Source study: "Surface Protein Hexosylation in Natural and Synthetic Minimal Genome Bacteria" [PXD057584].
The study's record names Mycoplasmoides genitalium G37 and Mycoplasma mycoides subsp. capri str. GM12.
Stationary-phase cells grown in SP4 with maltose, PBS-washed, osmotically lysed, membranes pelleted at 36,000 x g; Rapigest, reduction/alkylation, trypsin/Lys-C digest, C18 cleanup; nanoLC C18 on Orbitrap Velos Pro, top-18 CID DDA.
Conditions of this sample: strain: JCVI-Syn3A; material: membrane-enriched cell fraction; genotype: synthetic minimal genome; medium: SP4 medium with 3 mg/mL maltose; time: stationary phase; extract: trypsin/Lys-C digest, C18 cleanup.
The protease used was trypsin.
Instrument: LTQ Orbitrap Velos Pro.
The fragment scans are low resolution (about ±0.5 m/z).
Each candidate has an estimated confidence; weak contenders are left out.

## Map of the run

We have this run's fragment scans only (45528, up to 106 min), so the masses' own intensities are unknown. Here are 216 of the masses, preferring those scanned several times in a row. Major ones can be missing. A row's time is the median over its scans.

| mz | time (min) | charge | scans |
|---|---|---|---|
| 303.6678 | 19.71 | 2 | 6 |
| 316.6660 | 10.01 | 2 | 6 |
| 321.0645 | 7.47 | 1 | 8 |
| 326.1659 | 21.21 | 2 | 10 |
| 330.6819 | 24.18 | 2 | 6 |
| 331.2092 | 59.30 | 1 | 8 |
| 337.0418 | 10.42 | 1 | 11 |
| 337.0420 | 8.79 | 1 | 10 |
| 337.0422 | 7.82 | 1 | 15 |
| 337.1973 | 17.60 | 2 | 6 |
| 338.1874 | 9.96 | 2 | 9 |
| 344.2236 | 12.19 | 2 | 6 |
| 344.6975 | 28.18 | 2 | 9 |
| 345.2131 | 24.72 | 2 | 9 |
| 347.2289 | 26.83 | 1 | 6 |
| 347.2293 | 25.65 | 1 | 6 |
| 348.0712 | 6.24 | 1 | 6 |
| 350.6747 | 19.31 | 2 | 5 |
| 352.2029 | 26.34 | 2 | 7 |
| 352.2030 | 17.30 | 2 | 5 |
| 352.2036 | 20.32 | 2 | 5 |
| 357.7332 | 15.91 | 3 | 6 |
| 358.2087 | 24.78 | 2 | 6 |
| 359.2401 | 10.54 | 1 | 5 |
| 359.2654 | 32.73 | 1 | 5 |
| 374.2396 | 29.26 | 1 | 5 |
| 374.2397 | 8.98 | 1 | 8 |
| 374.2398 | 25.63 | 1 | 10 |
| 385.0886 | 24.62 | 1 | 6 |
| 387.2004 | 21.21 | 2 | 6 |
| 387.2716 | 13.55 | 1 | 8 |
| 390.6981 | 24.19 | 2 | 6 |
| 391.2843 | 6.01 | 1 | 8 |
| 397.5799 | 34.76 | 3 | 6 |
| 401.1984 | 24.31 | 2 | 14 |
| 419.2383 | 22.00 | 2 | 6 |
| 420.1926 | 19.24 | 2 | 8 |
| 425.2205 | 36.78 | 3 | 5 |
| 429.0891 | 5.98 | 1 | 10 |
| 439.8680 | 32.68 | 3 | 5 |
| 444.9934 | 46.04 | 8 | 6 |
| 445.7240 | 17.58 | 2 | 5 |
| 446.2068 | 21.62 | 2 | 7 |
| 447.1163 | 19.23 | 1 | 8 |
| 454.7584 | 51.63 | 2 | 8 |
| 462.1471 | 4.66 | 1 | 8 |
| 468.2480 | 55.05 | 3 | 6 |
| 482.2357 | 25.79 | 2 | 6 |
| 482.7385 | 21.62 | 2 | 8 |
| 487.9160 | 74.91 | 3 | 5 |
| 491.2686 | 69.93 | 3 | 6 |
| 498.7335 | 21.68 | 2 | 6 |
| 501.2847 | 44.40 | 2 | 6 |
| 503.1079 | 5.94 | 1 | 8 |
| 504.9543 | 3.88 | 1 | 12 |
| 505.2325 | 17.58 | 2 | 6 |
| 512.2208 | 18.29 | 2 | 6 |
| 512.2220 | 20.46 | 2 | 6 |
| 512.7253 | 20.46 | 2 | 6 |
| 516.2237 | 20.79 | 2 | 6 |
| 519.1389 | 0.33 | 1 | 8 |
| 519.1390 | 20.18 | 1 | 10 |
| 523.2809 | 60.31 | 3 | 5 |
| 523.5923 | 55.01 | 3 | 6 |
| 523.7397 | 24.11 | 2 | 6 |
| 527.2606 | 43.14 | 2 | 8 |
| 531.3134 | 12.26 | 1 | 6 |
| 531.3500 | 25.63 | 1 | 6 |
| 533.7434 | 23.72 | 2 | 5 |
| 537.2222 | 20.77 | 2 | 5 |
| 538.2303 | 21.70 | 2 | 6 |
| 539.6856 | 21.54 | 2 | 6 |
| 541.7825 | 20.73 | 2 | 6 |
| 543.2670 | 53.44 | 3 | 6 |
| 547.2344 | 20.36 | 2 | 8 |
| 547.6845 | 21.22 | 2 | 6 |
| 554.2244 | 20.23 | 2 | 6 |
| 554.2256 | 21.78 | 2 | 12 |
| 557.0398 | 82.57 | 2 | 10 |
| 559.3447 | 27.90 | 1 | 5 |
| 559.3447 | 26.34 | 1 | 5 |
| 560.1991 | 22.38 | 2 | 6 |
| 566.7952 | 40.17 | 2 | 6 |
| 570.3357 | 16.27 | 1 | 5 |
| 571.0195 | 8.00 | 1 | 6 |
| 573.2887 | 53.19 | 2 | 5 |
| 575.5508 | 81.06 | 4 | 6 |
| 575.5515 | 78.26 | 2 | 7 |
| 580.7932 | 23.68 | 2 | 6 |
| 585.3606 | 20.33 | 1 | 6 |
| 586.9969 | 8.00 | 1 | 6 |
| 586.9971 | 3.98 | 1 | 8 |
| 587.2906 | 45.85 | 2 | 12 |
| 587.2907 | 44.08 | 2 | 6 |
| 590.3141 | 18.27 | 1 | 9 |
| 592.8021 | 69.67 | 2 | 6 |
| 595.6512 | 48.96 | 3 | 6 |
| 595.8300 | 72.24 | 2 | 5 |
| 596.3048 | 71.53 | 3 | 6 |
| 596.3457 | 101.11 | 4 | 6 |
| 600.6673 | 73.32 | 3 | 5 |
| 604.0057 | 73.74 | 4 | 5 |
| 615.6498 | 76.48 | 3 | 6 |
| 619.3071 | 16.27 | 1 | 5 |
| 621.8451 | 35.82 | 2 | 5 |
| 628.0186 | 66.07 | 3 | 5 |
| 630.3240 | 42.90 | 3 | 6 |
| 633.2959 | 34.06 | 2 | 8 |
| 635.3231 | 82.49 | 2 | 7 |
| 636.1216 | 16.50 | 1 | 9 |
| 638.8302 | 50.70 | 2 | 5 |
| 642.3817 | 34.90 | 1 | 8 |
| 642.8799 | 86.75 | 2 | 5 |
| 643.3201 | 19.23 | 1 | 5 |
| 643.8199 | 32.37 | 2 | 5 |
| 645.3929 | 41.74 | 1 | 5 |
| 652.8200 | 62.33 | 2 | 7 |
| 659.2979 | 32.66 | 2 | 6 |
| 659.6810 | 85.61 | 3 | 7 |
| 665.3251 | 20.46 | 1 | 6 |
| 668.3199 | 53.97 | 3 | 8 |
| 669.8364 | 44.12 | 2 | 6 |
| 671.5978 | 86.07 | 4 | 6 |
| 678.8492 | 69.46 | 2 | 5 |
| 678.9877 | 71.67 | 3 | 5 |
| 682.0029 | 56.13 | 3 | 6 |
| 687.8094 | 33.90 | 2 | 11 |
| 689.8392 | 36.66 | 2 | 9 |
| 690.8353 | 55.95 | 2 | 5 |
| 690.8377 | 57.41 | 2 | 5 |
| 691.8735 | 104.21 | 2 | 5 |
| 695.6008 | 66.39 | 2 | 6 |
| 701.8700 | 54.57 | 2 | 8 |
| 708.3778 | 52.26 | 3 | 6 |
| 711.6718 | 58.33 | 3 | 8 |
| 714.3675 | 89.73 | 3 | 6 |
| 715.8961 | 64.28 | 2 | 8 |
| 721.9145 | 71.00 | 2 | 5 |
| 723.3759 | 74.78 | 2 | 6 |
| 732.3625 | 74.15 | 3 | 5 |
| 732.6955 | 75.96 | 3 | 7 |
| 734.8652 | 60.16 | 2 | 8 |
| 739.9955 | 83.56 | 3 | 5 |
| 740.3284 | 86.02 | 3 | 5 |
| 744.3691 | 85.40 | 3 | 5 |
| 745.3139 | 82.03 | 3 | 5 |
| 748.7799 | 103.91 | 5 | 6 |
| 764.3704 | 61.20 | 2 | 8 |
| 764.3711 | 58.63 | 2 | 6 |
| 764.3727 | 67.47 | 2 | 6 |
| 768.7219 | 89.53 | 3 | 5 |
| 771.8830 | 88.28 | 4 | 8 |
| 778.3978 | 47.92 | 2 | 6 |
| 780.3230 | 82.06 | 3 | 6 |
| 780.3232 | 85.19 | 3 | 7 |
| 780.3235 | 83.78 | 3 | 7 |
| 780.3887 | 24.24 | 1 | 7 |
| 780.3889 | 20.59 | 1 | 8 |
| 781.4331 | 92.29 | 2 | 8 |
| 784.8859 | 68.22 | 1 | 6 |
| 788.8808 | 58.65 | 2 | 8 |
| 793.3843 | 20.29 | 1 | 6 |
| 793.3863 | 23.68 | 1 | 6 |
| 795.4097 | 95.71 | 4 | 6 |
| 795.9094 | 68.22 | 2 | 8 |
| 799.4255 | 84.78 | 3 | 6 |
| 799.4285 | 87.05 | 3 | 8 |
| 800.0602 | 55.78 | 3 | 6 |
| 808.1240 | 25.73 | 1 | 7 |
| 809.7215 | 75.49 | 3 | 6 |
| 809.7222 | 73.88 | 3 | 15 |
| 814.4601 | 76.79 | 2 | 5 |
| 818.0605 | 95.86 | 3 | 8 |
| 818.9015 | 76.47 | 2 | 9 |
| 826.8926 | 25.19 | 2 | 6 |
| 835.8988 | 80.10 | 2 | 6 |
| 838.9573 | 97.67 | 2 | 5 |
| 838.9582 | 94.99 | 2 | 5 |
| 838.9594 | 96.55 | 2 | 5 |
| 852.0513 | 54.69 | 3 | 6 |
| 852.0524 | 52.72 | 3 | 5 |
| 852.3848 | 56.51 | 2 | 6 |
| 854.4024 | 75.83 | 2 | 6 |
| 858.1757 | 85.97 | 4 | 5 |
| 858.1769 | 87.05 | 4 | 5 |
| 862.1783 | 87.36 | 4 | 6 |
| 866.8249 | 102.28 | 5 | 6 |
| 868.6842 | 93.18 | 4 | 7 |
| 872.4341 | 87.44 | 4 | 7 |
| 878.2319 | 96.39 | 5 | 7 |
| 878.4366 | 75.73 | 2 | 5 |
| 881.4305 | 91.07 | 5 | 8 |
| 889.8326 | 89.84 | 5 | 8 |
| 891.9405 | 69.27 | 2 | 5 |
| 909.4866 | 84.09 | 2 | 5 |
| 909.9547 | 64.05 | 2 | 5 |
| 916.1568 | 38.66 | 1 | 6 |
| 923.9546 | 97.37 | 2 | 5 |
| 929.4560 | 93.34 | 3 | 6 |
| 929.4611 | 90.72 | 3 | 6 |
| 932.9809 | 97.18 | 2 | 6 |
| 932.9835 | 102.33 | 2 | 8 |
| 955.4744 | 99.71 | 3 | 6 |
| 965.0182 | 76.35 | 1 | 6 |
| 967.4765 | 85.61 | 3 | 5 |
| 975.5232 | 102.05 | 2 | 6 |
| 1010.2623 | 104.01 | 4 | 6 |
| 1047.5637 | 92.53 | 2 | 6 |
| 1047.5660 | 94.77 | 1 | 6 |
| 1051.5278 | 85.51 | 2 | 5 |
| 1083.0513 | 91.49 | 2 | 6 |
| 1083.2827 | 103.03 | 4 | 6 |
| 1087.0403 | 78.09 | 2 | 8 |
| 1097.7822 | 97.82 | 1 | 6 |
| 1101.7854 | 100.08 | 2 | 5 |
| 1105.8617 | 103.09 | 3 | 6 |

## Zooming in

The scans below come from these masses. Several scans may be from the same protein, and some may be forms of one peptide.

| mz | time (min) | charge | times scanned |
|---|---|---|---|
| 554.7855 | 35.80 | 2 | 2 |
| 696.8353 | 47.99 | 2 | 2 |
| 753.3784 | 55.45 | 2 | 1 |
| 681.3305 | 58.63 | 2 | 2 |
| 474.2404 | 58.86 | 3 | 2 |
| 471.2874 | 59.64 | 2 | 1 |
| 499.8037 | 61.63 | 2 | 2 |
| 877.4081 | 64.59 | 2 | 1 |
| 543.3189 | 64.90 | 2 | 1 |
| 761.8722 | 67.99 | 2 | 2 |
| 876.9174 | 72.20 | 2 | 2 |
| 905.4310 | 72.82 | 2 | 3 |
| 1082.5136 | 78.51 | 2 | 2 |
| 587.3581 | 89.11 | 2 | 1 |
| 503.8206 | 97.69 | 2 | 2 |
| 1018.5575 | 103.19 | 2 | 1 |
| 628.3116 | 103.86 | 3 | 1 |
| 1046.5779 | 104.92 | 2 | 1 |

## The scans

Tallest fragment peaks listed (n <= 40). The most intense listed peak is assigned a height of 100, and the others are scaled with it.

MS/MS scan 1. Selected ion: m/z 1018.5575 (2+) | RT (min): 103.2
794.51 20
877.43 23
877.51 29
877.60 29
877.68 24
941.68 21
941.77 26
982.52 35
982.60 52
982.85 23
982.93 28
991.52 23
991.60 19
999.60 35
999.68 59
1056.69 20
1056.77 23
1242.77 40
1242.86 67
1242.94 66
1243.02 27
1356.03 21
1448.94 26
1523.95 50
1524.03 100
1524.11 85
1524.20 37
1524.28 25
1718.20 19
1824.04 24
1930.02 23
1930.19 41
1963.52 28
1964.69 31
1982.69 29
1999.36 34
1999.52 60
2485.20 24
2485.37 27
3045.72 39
Peptide matches:
  IVN(deam)GQPALWDSPLILVDGK | moderate
  IVNGQ(deam)PALWDSPLILVDGK | very weak
From: Thymidine kinase (tdk, Q8VVL0, Mycoplasma mycoides)
Assigned peaks for the leading candidate: 941.77: y9, 1056.77: y10 +D, 1242.86: y11 +W, 1356.03: y12 +L, 1524.03: y14 +PA, 1824.04: y17 +N(deam)GQ, 794.51: b8, 1718.20: b16

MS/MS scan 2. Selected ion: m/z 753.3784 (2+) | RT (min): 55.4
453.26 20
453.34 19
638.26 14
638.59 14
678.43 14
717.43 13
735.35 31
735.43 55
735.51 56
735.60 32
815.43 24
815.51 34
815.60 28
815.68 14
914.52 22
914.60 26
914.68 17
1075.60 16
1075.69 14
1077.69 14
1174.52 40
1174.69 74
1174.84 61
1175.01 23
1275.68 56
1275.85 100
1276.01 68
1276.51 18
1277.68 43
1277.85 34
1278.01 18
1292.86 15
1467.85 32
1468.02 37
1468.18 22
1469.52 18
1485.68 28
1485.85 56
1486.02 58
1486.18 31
Peptide matches:
  LDSYLVHSSDEIK | strong
From: Thymidine kinase (tdk, Q8VVL0, Mycoplasma mycoides)
Assigned peaks: 678.43: y6, 815.51: y7 +H, 914.60: y8 +V, 1277.68: y11 +SYL

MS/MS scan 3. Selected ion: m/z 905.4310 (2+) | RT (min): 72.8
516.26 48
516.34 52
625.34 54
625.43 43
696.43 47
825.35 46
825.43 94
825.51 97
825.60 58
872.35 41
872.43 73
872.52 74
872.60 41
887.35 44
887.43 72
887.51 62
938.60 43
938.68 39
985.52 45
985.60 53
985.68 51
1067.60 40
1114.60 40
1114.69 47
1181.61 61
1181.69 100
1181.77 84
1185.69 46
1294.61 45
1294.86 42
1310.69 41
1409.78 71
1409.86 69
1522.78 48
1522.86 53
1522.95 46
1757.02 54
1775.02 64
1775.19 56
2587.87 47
Peptide matches:
  (cam)-TELDINEIEAYNSNK | weak
  TE(cam)LDINEIEAYNSNK | very weak
From: Thymidine kinase (tdk, Q8VVL0, Mycoplasma mycoides), if the peptide is right
Assigned peaks for the leading candidate: 625.34: y5, 696.43: y6 +A, 825.51: y7 +E, 938.60: y8 +I, 1067.60: y9 +E, 1181.69: y10 +N, 1294.61: y11 +I, 1409.78: y12 +D, 1522.86: y13 +L, 516.34: b4, 872.52: b7 +INE, 985.60: b8 +I, 1114.69: b9 +E, 1185.69: b10 +A

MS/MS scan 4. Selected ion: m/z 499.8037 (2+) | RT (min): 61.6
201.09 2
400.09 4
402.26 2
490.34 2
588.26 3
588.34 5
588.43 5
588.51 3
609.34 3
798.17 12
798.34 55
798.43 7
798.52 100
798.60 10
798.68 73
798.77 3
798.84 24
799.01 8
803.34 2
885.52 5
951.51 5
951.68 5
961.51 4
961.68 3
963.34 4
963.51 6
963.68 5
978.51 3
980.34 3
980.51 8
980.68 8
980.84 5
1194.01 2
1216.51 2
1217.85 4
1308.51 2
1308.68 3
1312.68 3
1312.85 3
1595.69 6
Peptide matches:
  ISPISVINR | strong
From: Replicative DNA helicase (dnaB, A0AAE2JTM7, Mycoplasma mycoides)
Assigned peaks: 402.26: y3 +INR, 588.43: y5 +SV, 798.52: y7 +PI, 400.09: y7^2, 885.52: y8 +S, 201.09: b2 +IS

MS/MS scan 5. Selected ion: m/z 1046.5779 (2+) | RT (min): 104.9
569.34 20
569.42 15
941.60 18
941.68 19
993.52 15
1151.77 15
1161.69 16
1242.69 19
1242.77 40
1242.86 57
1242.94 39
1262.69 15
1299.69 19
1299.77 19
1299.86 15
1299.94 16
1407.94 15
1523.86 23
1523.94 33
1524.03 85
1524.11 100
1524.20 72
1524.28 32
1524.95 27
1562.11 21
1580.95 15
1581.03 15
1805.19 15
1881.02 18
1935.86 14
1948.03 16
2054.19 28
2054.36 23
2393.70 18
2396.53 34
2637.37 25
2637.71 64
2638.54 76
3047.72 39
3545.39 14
Peptide matches:
  (cam)-IVNGQPALWDSPLILVDGK | very weak
From: Thymidine kinase (tdk, Q8VVL0, Mycoplasma mycoides), if the peptide is right
Assigned peaks: 941.68: y9, 1242.86: y11 +WD, 1524.11: y14 +PAL, 569.34: b5, 1151.77: b10, 1562.11: b14, 1805.19: y17-18

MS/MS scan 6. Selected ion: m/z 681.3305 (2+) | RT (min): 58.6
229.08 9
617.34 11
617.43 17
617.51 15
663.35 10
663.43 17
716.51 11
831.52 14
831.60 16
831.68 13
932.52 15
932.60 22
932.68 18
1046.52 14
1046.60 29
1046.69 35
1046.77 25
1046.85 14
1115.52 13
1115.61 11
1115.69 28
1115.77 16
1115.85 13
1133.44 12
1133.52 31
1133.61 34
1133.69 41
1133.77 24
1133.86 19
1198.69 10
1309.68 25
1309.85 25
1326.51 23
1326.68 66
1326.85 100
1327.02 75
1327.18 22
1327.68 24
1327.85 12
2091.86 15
Peptide matches:
  NNSNTDVDELLK | strong
From: Replicative DNA helicase (dnaB, A0AAE2JTM7, Mycoplasma mycoides)
Assigned peaks: 617.43: y5, 716.51: y6 +V, 831.60: y7 +D, 932.60: y8 +T, 1046.69: y9 +N, 1133.69: y10 +S, 229.08: b2 +NN, 1115.69: y10-18, 1198.69: b11-17

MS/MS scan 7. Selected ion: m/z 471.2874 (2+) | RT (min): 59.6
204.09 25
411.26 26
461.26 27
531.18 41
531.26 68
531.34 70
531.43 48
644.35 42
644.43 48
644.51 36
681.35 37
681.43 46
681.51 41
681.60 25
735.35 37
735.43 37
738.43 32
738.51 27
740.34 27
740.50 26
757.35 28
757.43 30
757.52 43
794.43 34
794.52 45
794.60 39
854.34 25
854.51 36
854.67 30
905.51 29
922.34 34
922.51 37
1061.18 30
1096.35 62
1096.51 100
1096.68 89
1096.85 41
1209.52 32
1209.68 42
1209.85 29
Peptide matches:
  SPLILVDGK | strong
From: Thymidine kinase (tdk, Q8VVL0, Mycoplasma mycoides)
Assigned peaks: 204.09: y2 +GK, 531.34: y5 +LVD, 644.43: y6 +I, 757.52: y7 +L, 854.51: y8 +P, 411.26: b4, 738.43: b7 +LVD, 740.50: y7-17

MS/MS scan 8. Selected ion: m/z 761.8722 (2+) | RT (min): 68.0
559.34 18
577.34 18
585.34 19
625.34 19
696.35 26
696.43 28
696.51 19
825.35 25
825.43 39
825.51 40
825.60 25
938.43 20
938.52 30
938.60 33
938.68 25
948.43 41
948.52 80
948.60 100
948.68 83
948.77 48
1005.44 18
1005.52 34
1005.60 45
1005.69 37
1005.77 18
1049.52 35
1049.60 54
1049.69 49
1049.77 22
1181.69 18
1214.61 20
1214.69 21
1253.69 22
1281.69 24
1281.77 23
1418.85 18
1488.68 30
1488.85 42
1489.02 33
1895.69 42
Peptide matches:
  LDINEIEAYNSNK | strong
From: Thymidine kinase (tdk, Q8VVL0, Mycoplasma mycoides)
Assigned peaks: 625.34: y5, 696.43: y6 +A, 825.51: y7 +E, 938.60: y8 +I, 1181.69: y10 +NE, 585.34: b5

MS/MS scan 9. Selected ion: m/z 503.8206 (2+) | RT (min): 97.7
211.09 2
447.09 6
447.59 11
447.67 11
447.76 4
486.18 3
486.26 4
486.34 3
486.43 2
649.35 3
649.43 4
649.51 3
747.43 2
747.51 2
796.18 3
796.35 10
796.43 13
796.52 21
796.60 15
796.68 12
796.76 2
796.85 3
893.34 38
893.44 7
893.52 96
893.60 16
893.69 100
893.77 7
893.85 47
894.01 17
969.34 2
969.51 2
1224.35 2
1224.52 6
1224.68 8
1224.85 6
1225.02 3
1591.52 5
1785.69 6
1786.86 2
Peptide matches:
  IPFYILLK | very strong
From: tRNA threonylcarbamoyladenosine biosynthesis protein TsaE (TS59_0344, A0AAE2EJN3, Mycoplasma mycoides)
Assigned peaks: 486.26: y4, 649.43: y5 +Y, 796.52: y6 +F, 893.69: y7 +P, 447.59: y7^2, 211.09: b2 +IP, 747.43: b6

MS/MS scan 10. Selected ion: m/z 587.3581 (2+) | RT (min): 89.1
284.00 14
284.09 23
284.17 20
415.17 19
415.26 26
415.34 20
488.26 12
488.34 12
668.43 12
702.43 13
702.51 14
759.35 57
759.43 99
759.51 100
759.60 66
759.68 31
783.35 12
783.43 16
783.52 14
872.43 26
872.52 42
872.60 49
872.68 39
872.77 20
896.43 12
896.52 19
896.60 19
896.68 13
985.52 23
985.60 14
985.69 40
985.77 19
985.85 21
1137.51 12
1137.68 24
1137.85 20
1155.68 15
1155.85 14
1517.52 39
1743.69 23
Peptide matches:
  STLIEELKIK | moderate
From: Phosphate acetyltransferase (pta, Q8GIY9, Mycoplasmoides gallisepticum), if the peptide is right
Assigned peaks: 759.51: y6, 872.60: y7 +I, 985.69: y8 +L, 415.26: b4, 284.09: b3-18, 896.60: b8-18

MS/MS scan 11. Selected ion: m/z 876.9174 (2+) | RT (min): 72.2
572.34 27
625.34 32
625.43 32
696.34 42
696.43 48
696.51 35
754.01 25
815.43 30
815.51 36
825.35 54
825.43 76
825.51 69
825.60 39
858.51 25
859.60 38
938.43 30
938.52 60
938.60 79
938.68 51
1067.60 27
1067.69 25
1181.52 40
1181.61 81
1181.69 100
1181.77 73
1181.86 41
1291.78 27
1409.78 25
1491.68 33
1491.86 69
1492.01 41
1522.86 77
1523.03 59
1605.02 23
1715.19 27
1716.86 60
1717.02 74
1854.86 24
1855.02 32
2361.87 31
Against scan 8, this peptide measures about 230.09 Da heavier. The peaks in common include that scan's y5, y6, y7, y8 and y10. Moved by the same mass: scan 8's b5 to 815.51 (b7 here).
Peptide matches:
  TELDINEIEAYNSNK | very strong
From: Thymidine kinase (tdk, Q8VVL0, Mycoplasma mycoides)
Assigned peaks: 625.34: y5, 696.43: y6 +A, 825.43: y7 +E, 938.60: y8 +I, 1067.60: y9 +E, 1181.69: y10 +N, 1409.78: y12 +DI, 1522.86: y13 +L, 572.34: b5, 815.51: b7 +NE, 1291.78: b11

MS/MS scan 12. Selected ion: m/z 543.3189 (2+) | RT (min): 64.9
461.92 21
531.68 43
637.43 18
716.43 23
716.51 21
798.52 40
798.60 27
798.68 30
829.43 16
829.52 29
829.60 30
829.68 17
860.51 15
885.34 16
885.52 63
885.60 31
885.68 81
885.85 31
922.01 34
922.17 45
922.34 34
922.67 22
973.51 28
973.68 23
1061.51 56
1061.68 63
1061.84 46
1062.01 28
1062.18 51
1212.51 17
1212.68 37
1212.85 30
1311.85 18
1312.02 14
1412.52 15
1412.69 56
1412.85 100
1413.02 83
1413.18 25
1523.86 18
Peptide matches:
  SISPISVINR | weak
From: Replicative DNA helicase (dnaB, A0AAE2JTM7, Mycoplasma mycoides), if the peptide is right
Assigned peaks: 798.52: y7, 885.68: y8 +S

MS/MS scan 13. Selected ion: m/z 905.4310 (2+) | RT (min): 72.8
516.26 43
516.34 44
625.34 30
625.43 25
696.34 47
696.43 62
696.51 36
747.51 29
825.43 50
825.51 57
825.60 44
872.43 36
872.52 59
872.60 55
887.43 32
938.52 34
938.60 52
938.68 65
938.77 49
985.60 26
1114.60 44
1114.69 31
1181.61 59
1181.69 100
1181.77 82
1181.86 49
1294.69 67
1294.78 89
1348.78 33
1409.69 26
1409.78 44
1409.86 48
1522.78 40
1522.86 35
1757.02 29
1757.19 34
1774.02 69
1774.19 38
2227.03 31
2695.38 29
Against scan 11, the neutral mass is about 57.03 Da heavier. The peaks in common include that scan's y5, y6, y7, y8, y10, y12 and y13. Moved by the same mass: scan 11's b7 to 872.52, b11 to 1348.78.
Peptide matches:
  (cam)-TELDINEIEAYNSNK | moderate
  TE(cam)LDINEIEAYNSNK | very weak
From: Thymidine kinase (tdk, Q8VVL0, Mycoplasma mycoides), if the peptide is right
Assigned peaks for the leading candidate: 625.34: y5, 696.43: y6 +A, 825.51: y7 +E, 938.68: y8 +I, 1181.69: y10 +NE, 1294.78: y11 +I, 1409.86: y12 +D, 1522.78: y13 +L, 516.34: b4, 872.52: b7 +INE, 985.60: b8 +I, 1114.60: b9 +E, 1348.78: b11 +AY

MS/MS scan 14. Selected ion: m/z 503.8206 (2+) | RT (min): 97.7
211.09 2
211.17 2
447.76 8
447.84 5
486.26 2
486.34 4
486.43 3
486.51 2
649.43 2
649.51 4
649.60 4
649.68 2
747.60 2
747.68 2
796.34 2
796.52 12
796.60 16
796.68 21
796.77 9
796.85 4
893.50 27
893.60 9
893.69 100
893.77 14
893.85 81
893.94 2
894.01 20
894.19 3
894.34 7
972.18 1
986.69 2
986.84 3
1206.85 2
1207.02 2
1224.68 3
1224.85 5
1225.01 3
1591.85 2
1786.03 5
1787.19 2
Same precursor as scan 9 and at about the same time. Shared peaks include scan 9's b2, b6, y4, y5, y6, y7 and y7^2.
Peptide matches:
  IPFYILLK | strong
From: tRNA threonylcarbamoyladenosine biosynthesis protein TsaE (TS59_0344, A0AAE2EJN3, Mycoplasma mycoides)
Assigned peaks: 486.34: y4, 649.60: y5 +Y, 796.68: y6 +F, 893.69: y7 +P, 447.76: y7^2, 211.17: b2 +IP, 747.60: b6

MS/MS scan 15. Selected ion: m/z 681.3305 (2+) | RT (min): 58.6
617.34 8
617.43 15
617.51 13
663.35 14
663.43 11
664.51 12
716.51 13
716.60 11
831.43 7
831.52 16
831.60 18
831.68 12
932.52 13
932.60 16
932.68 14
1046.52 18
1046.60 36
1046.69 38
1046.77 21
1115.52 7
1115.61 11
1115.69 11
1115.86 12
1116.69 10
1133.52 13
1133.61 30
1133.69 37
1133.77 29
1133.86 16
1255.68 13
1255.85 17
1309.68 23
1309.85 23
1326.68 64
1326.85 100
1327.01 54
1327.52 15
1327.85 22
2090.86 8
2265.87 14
The same precursor as scan 6 and at about the same time. The peaks in common include that scan's y5, y6, y7, y8, y9 and y10.
Peptide matches:
  NNSNTDVDELLK | strong
From: Replicative DNA helicase (dnaB, A0AAE2JTM7, Mycoplasma mycoides)
Assigned peaks: 617.43: y5, 716.51: y6 +V, 831.60: y7 +D, 932.60: y8 +T, 1046.69: y9 +N, 1133.69: y10 +S, 1115.69: y10-18

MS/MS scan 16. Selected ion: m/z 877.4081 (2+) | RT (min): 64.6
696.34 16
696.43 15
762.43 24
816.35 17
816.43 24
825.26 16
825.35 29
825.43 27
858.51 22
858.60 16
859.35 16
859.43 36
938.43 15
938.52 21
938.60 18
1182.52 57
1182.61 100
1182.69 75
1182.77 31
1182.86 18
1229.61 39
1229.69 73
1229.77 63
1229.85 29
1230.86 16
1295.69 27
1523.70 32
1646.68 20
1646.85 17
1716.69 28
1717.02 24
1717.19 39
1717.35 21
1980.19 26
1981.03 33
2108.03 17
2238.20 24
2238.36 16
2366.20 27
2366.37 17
Relative to scan 11, the neutral mass is about 0.98 Da heavier. Shared peaks include that scan's y6, y7 and y8.
Peptide matches:
  TELDIN(deam)EIEAYNSNK | strong
From: Thymidine kinase (tdk, Q8VVL0, Mycoplasma mycoides)
Assigned peaks: 696.34: y6, 825.35: y7 +E, 938.52: y8 +I, 1182.61: y10 +N(deam)E, 1295.69: y11 +I, 1523.70: y13 +LD, 762.43: y13^2, 816.43: b7

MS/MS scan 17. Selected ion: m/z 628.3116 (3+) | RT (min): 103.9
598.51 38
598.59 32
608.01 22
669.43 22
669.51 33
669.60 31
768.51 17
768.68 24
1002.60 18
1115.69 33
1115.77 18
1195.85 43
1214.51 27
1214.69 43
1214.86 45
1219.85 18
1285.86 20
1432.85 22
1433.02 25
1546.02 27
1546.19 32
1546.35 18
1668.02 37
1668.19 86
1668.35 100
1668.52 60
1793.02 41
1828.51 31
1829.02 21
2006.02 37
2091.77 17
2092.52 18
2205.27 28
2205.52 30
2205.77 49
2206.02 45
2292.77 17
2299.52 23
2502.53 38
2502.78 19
Peptide matches:
  DSGAIEQDADIVAFLYR | strong
From: Replicative DNA helicase (dnaB, A0AAE2JTM7, Mycoplasma mycoides)
Assigned peaks: 598.51: y4, 669.51: y5 +A, 768.68: y6 +V, 1002.60: b10, 1115.69: b11 +I, 1214.86: b12 +V, 608.01: b12^2, 1285.86: b13 +A, 1433.02: b14 +F, 1546.19: b15 +L

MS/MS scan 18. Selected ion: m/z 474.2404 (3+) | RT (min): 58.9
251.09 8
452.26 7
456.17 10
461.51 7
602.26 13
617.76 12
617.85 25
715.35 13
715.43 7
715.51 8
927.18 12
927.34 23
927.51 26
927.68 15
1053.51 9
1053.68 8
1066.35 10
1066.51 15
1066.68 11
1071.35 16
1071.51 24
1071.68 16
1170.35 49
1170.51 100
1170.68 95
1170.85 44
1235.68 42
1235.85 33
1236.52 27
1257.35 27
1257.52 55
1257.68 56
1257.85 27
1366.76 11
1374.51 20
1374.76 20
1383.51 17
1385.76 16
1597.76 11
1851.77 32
Peptide matches:
  YSVENIISHSGSK | weak
From: Thymidine kinase (tdk, Q8VVL0, Mycoplasma mycoides), if the peptide is right
Assigned peaks: 602.26: y6, 715.35: y7 +I, 1071.51: y10 +ENI, 1170.51: y11 +V, 1257.68: y12 +S, 251.09: b2 +YS, 1053.51: y10-18

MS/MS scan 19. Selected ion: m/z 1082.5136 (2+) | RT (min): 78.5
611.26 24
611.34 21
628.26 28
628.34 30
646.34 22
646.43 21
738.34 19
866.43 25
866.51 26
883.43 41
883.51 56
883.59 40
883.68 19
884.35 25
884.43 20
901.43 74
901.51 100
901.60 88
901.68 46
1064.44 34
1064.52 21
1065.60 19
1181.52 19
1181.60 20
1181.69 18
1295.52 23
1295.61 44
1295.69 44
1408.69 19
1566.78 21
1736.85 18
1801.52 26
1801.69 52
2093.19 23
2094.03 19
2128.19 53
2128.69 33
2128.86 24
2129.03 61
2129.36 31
Peptide matches:
  (pyro)-QSQTGLSALNGGNEELFSNSK | strong
From: Protein-export membrane protein SecG (secG, A0AAE2JTM8, Mycoplasma mycoides)
Assigned peaks: 1181.60: y11, 1295.61: y12 +N, 1408.69: y13 +L, 1566.78: y15 +SA, 1736.85: y17 +GL, 738.34: b8-18

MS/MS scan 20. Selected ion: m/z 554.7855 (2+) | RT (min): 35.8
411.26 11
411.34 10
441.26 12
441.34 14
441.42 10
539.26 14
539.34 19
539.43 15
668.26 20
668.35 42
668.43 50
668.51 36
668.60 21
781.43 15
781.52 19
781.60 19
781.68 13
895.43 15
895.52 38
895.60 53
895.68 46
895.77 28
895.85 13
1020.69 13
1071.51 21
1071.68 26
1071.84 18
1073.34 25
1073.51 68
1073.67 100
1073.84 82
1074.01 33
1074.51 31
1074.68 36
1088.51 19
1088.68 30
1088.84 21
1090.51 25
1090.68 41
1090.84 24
Peptide matches:
  VNNLEQTYK | strong
From: tRNA threonylcarbamoyladenosine biosynthesis protein TsaE (TS59_0344, A0AAE2EJN3, Mycoplasma mycoides)
Assigned peaks: 411.26: y3 +TYK, 539.34: y4 +Q, 668.43: y5 +E, 781.60: y6 +L, 895.60: y7 +N, 441.34: b4

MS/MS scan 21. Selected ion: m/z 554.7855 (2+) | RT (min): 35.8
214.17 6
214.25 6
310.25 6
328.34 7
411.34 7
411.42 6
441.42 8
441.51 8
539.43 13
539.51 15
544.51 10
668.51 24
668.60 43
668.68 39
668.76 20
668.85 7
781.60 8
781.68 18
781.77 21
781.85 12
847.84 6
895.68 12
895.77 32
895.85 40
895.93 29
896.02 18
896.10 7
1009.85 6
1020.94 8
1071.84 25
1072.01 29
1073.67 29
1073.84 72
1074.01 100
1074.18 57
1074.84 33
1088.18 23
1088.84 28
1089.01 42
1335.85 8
The same precursor as scan 20 and at about the same time. Shared peaks include scan 20's b4, y3, y4, y5, y6 and y7.
Peptide matches:
  VNNLEQTYK | strong
From: tRNA threonylcarbamoyladenosine biosynthesis protein TsaE (TS59_0344, A0AAE2EJN3, Mycoplasma mycoides)
Assigned peaks: 411.34: y3 +TYK, 539.51: y4 +Q, 668.60: y5 +E, 781.77: y6 +L, 895.85: y7 +N, 1009.85: y8 +N, 214.25: b2 +VN, 328.34: b3 +N, 441.42: b4 +L

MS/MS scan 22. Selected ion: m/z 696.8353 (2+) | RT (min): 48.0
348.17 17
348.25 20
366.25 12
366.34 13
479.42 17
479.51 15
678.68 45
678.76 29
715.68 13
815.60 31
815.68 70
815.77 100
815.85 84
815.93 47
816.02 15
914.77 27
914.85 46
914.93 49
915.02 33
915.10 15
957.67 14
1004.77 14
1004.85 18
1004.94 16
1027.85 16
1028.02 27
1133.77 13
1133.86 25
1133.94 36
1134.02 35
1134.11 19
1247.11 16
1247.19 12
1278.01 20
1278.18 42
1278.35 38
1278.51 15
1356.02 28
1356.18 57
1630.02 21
Compared with scan 2, the neutral mass is about 113.09 Da lighter. The peaks in common include that scan's y6, y7, y8 and y11.
Peptide matches:
  DSYLVHSSDEIK | strong
From: Thymidine kinase (tdk, Q8VVL0, Mycoplasma mycoides)
Assigned peaks: 678.68: y6, 815.77: y7 +H, 914.93: y8 +V, 1028.02: y9 +L, 1278.01: y11 +SY, 366.34: b3 +DSY, 479.42: b4 +L, 715.68: b6 +VH, 1004.85: b9 +SSD, 1133.94: b10 +E

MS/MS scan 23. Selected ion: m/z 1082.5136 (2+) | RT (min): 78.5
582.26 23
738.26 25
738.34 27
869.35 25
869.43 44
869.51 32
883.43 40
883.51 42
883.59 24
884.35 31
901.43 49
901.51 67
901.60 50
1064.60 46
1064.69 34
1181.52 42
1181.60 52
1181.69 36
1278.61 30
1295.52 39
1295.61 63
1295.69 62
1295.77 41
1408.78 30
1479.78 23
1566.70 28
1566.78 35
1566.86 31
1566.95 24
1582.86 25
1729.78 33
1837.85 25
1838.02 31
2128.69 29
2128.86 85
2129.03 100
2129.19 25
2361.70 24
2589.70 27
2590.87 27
Same precursor as scan 19 and at about the same time. Shared peaks include that scan's y11, y12, y13 and y15.
Peptide matches:
  (pyro)-QSQTGLSALNGGNEELFSNSK | strong
From: Protein-export membrane protein SecG (secG, A0AAE2JTM8, Mycoplasma mycoides)
Assigned peaks: 582.26: y5, 1181.60: y11, 1295.61: y12 +N, 1408.78: y13 +L, 1479.78: y14 +A, 1566.78: y15 +S, 1838.02: y18 +TGL, 869.43: b9, 1582.86: b16, 1729.78: b17 +F, 738.34: b8-18

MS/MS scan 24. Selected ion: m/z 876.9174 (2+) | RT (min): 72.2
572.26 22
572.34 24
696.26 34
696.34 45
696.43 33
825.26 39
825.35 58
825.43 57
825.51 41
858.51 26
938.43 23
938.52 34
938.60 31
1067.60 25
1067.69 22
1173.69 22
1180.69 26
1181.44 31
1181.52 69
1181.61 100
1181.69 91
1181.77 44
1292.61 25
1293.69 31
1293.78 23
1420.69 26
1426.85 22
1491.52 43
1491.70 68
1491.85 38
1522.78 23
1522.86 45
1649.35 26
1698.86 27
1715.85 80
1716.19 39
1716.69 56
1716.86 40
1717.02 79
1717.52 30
Same precursor as scan 11 and at about the same time. Shared peaks include that scan's b5, y6, y7, y8, y9, y10 and y13.
Peptide matches:
  TELDINEIEAYNSNK | strong
From: Thymidine kinase (tdk, Q8VVL0, Mycoplasma mycoides)
Assigned peaks: 696.34: y6, 825.35: y7 +E, 938.52: y8 +I, 1067.60: y9 +E, 1181.61: y10 +N, 1522.86: y13 +LDI, 572.34: b5

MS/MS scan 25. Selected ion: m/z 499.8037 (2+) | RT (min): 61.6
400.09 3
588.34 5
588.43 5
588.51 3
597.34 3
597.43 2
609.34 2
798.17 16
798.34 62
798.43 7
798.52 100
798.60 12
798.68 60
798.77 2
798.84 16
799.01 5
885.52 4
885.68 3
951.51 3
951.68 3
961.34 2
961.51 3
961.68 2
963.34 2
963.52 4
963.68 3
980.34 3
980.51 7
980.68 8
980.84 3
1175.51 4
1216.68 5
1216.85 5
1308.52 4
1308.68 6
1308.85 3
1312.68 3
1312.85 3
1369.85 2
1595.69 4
Same precursor as scan 4 and at about the same time. Recurring here: scan 4's y5, y7 and y8.
Peptide matches:
  ISPISVINR | strong
From: Replicative DNA helicase (dnaB, A0AAE2JTM7, Mycoplasma mycoides)
Assigned peaks: 588.43: y5, 798.52: y7 +PI, 885.52: y8 +S, 597.34: b6

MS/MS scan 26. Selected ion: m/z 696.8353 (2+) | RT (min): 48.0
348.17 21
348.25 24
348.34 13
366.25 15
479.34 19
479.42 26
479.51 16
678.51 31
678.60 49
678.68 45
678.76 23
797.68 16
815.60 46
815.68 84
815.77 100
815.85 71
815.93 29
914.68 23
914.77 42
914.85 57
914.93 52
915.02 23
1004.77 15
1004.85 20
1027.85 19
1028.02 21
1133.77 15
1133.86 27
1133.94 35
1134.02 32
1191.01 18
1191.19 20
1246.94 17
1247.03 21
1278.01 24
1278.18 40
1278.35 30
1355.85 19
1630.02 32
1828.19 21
The same precursor as scan 22 and at about the same time. The peaks in common include scan 22's b4, b9, b10, y6, y7, y8, y9 and y11.
Peptide matches:
  DSYLVHSSDEIK | very strong
From: Thymidine kinase (tdk, Q8VVL0, Mycoplasma mycoides)
Assigned peaks: 678.60: y6, 815.77: y7 +H, 914.85: y8 +V, 1028.02: y9 +L, 1191.01: y10 +Y, 1278.01: y11 +S, 366.25: b3 +DSY, 479.42: b4 +L, 1004.85: b9, 1133.94: b10 +E, 1247.03: b11 +I, 797.68: y7-18, 348.25: b3-18

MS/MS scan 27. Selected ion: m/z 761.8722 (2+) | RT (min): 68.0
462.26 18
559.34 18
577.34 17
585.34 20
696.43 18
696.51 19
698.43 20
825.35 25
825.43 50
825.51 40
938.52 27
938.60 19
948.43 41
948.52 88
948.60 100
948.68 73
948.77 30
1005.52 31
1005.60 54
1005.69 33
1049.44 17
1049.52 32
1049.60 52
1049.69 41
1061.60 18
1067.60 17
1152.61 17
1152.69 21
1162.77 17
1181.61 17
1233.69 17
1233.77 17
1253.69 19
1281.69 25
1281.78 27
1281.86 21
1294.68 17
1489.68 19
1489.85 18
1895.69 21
Same precursor as scan 8 and at about the same time. Recurring here: that scan's b5, y6, y7, y8 and y10.
Peptide matches:
  LDINEIEAYNSNK | very strong
From: Thymidine kinase (tdk, Q8VVL0, Mycoplasma mycoides)
Assigned peaks: 462.26: y4, 696.43: y6 +AY, 825.43: y7 +E, 938.52: y8 +I, 1067.60: y9 +E, 1181.61: y10 +N, 1294.68: y11 +I, 585.34: b5, 698.43: b6 +I, 1061.60: b9 +EAY

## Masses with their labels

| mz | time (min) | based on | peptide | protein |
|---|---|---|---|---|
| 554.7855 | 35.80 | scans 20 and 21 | VNNLEQTYK | tRNA threonylcarbamoyladenosine biosynthesis protein TsaE (A0AAE2EJN3) |
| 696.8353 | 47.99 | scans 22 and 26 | DSYLVHSSDEIK | tdk |
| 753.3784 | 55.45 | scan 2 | LDSYLVHSSDEIK | tdk |
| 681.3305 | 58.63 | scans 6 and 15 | NNSNTDVDELLK | dnaB |
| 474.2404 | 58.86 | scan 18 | YSVENIISHSGSK (uncertain) | tdk, if the peptide is right |
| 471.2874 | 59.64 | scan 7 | SPLILVDGK | tdk |
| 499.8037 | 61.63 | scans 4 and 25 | ISPISVINR | dnaB |
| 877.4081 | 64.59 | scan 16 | TELDIN(deam)EIEAYNSNK | tdk |
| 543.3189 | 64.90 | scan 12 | SISPISVINR (only a guess) | dnaB, if the peptide is right |
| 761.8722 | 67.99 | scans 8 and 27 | LDINEIEAYNSNK | tdk |
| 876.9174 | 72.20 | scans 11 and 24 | TELDINEIEAYNSNK | tdk |
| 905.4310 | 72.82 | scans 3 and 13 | (cam)-TELDINEIEAYNSNK (uncertain) | tdk, if the peptide is right |
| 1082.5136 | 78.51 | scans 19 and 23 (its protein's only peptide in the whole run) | (pyro)-QSQTGLSALNGGNEELFSNSK | secG (rests on one peptide) |
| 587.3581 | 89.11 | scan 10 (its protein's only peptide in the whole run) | STLIEELKIK (uncertain) | pta, if the peptide is right (rests on one peptide) |
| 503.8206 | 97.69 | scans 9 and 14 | IPFYILLK | tRNA threonylcarbamoyladenosine biosynthesis protein TsaE (A0AAE2EJN3) |
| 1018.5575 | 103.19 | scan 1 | IVN(deam)GQPALWDSPLILVDGK (site uncertain) | tdk |
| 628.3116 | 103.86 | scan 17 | DSGAIEQDADIVAFLYR | dnaB |
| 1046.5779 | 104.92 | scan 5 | (cam)-IVNGQPALWDSPLILVDGK (only a guess) | tdk, if the peptide is right |

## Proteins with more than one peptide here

- Scans 1, 2, 7, 8, 11, 16, 22, 24, 26 and 27: 6 peptides of Thymidine kinase (tdk, Q8VVL0, Mycoplasma mycoides). These scans cover residues 2-16, 73-85 and 173-191 of its 209 residues. Scans 3, 5, 13 and 18 may belong here too.
- Scans 4, 6, 15, 17 and 25: 3 peptides of Replicative DNA helicase (dnaB, A0AAE2JTM7, Mycoplasma mycoides). These scans cover residues 62-70, 127-138 and 377-393 of its 438 residues. Scan 12 may belong here too.
- Scans 9, 14, 20 and 21: 2 peptides of tRNA threonylcarbamoyladenosine biosynthesis protein TsaE (TS59_0344, A0AAE2EJN3, Mycoplasma mycoides). These scans cover residues 5-13 and 27-34 of its 138 residues.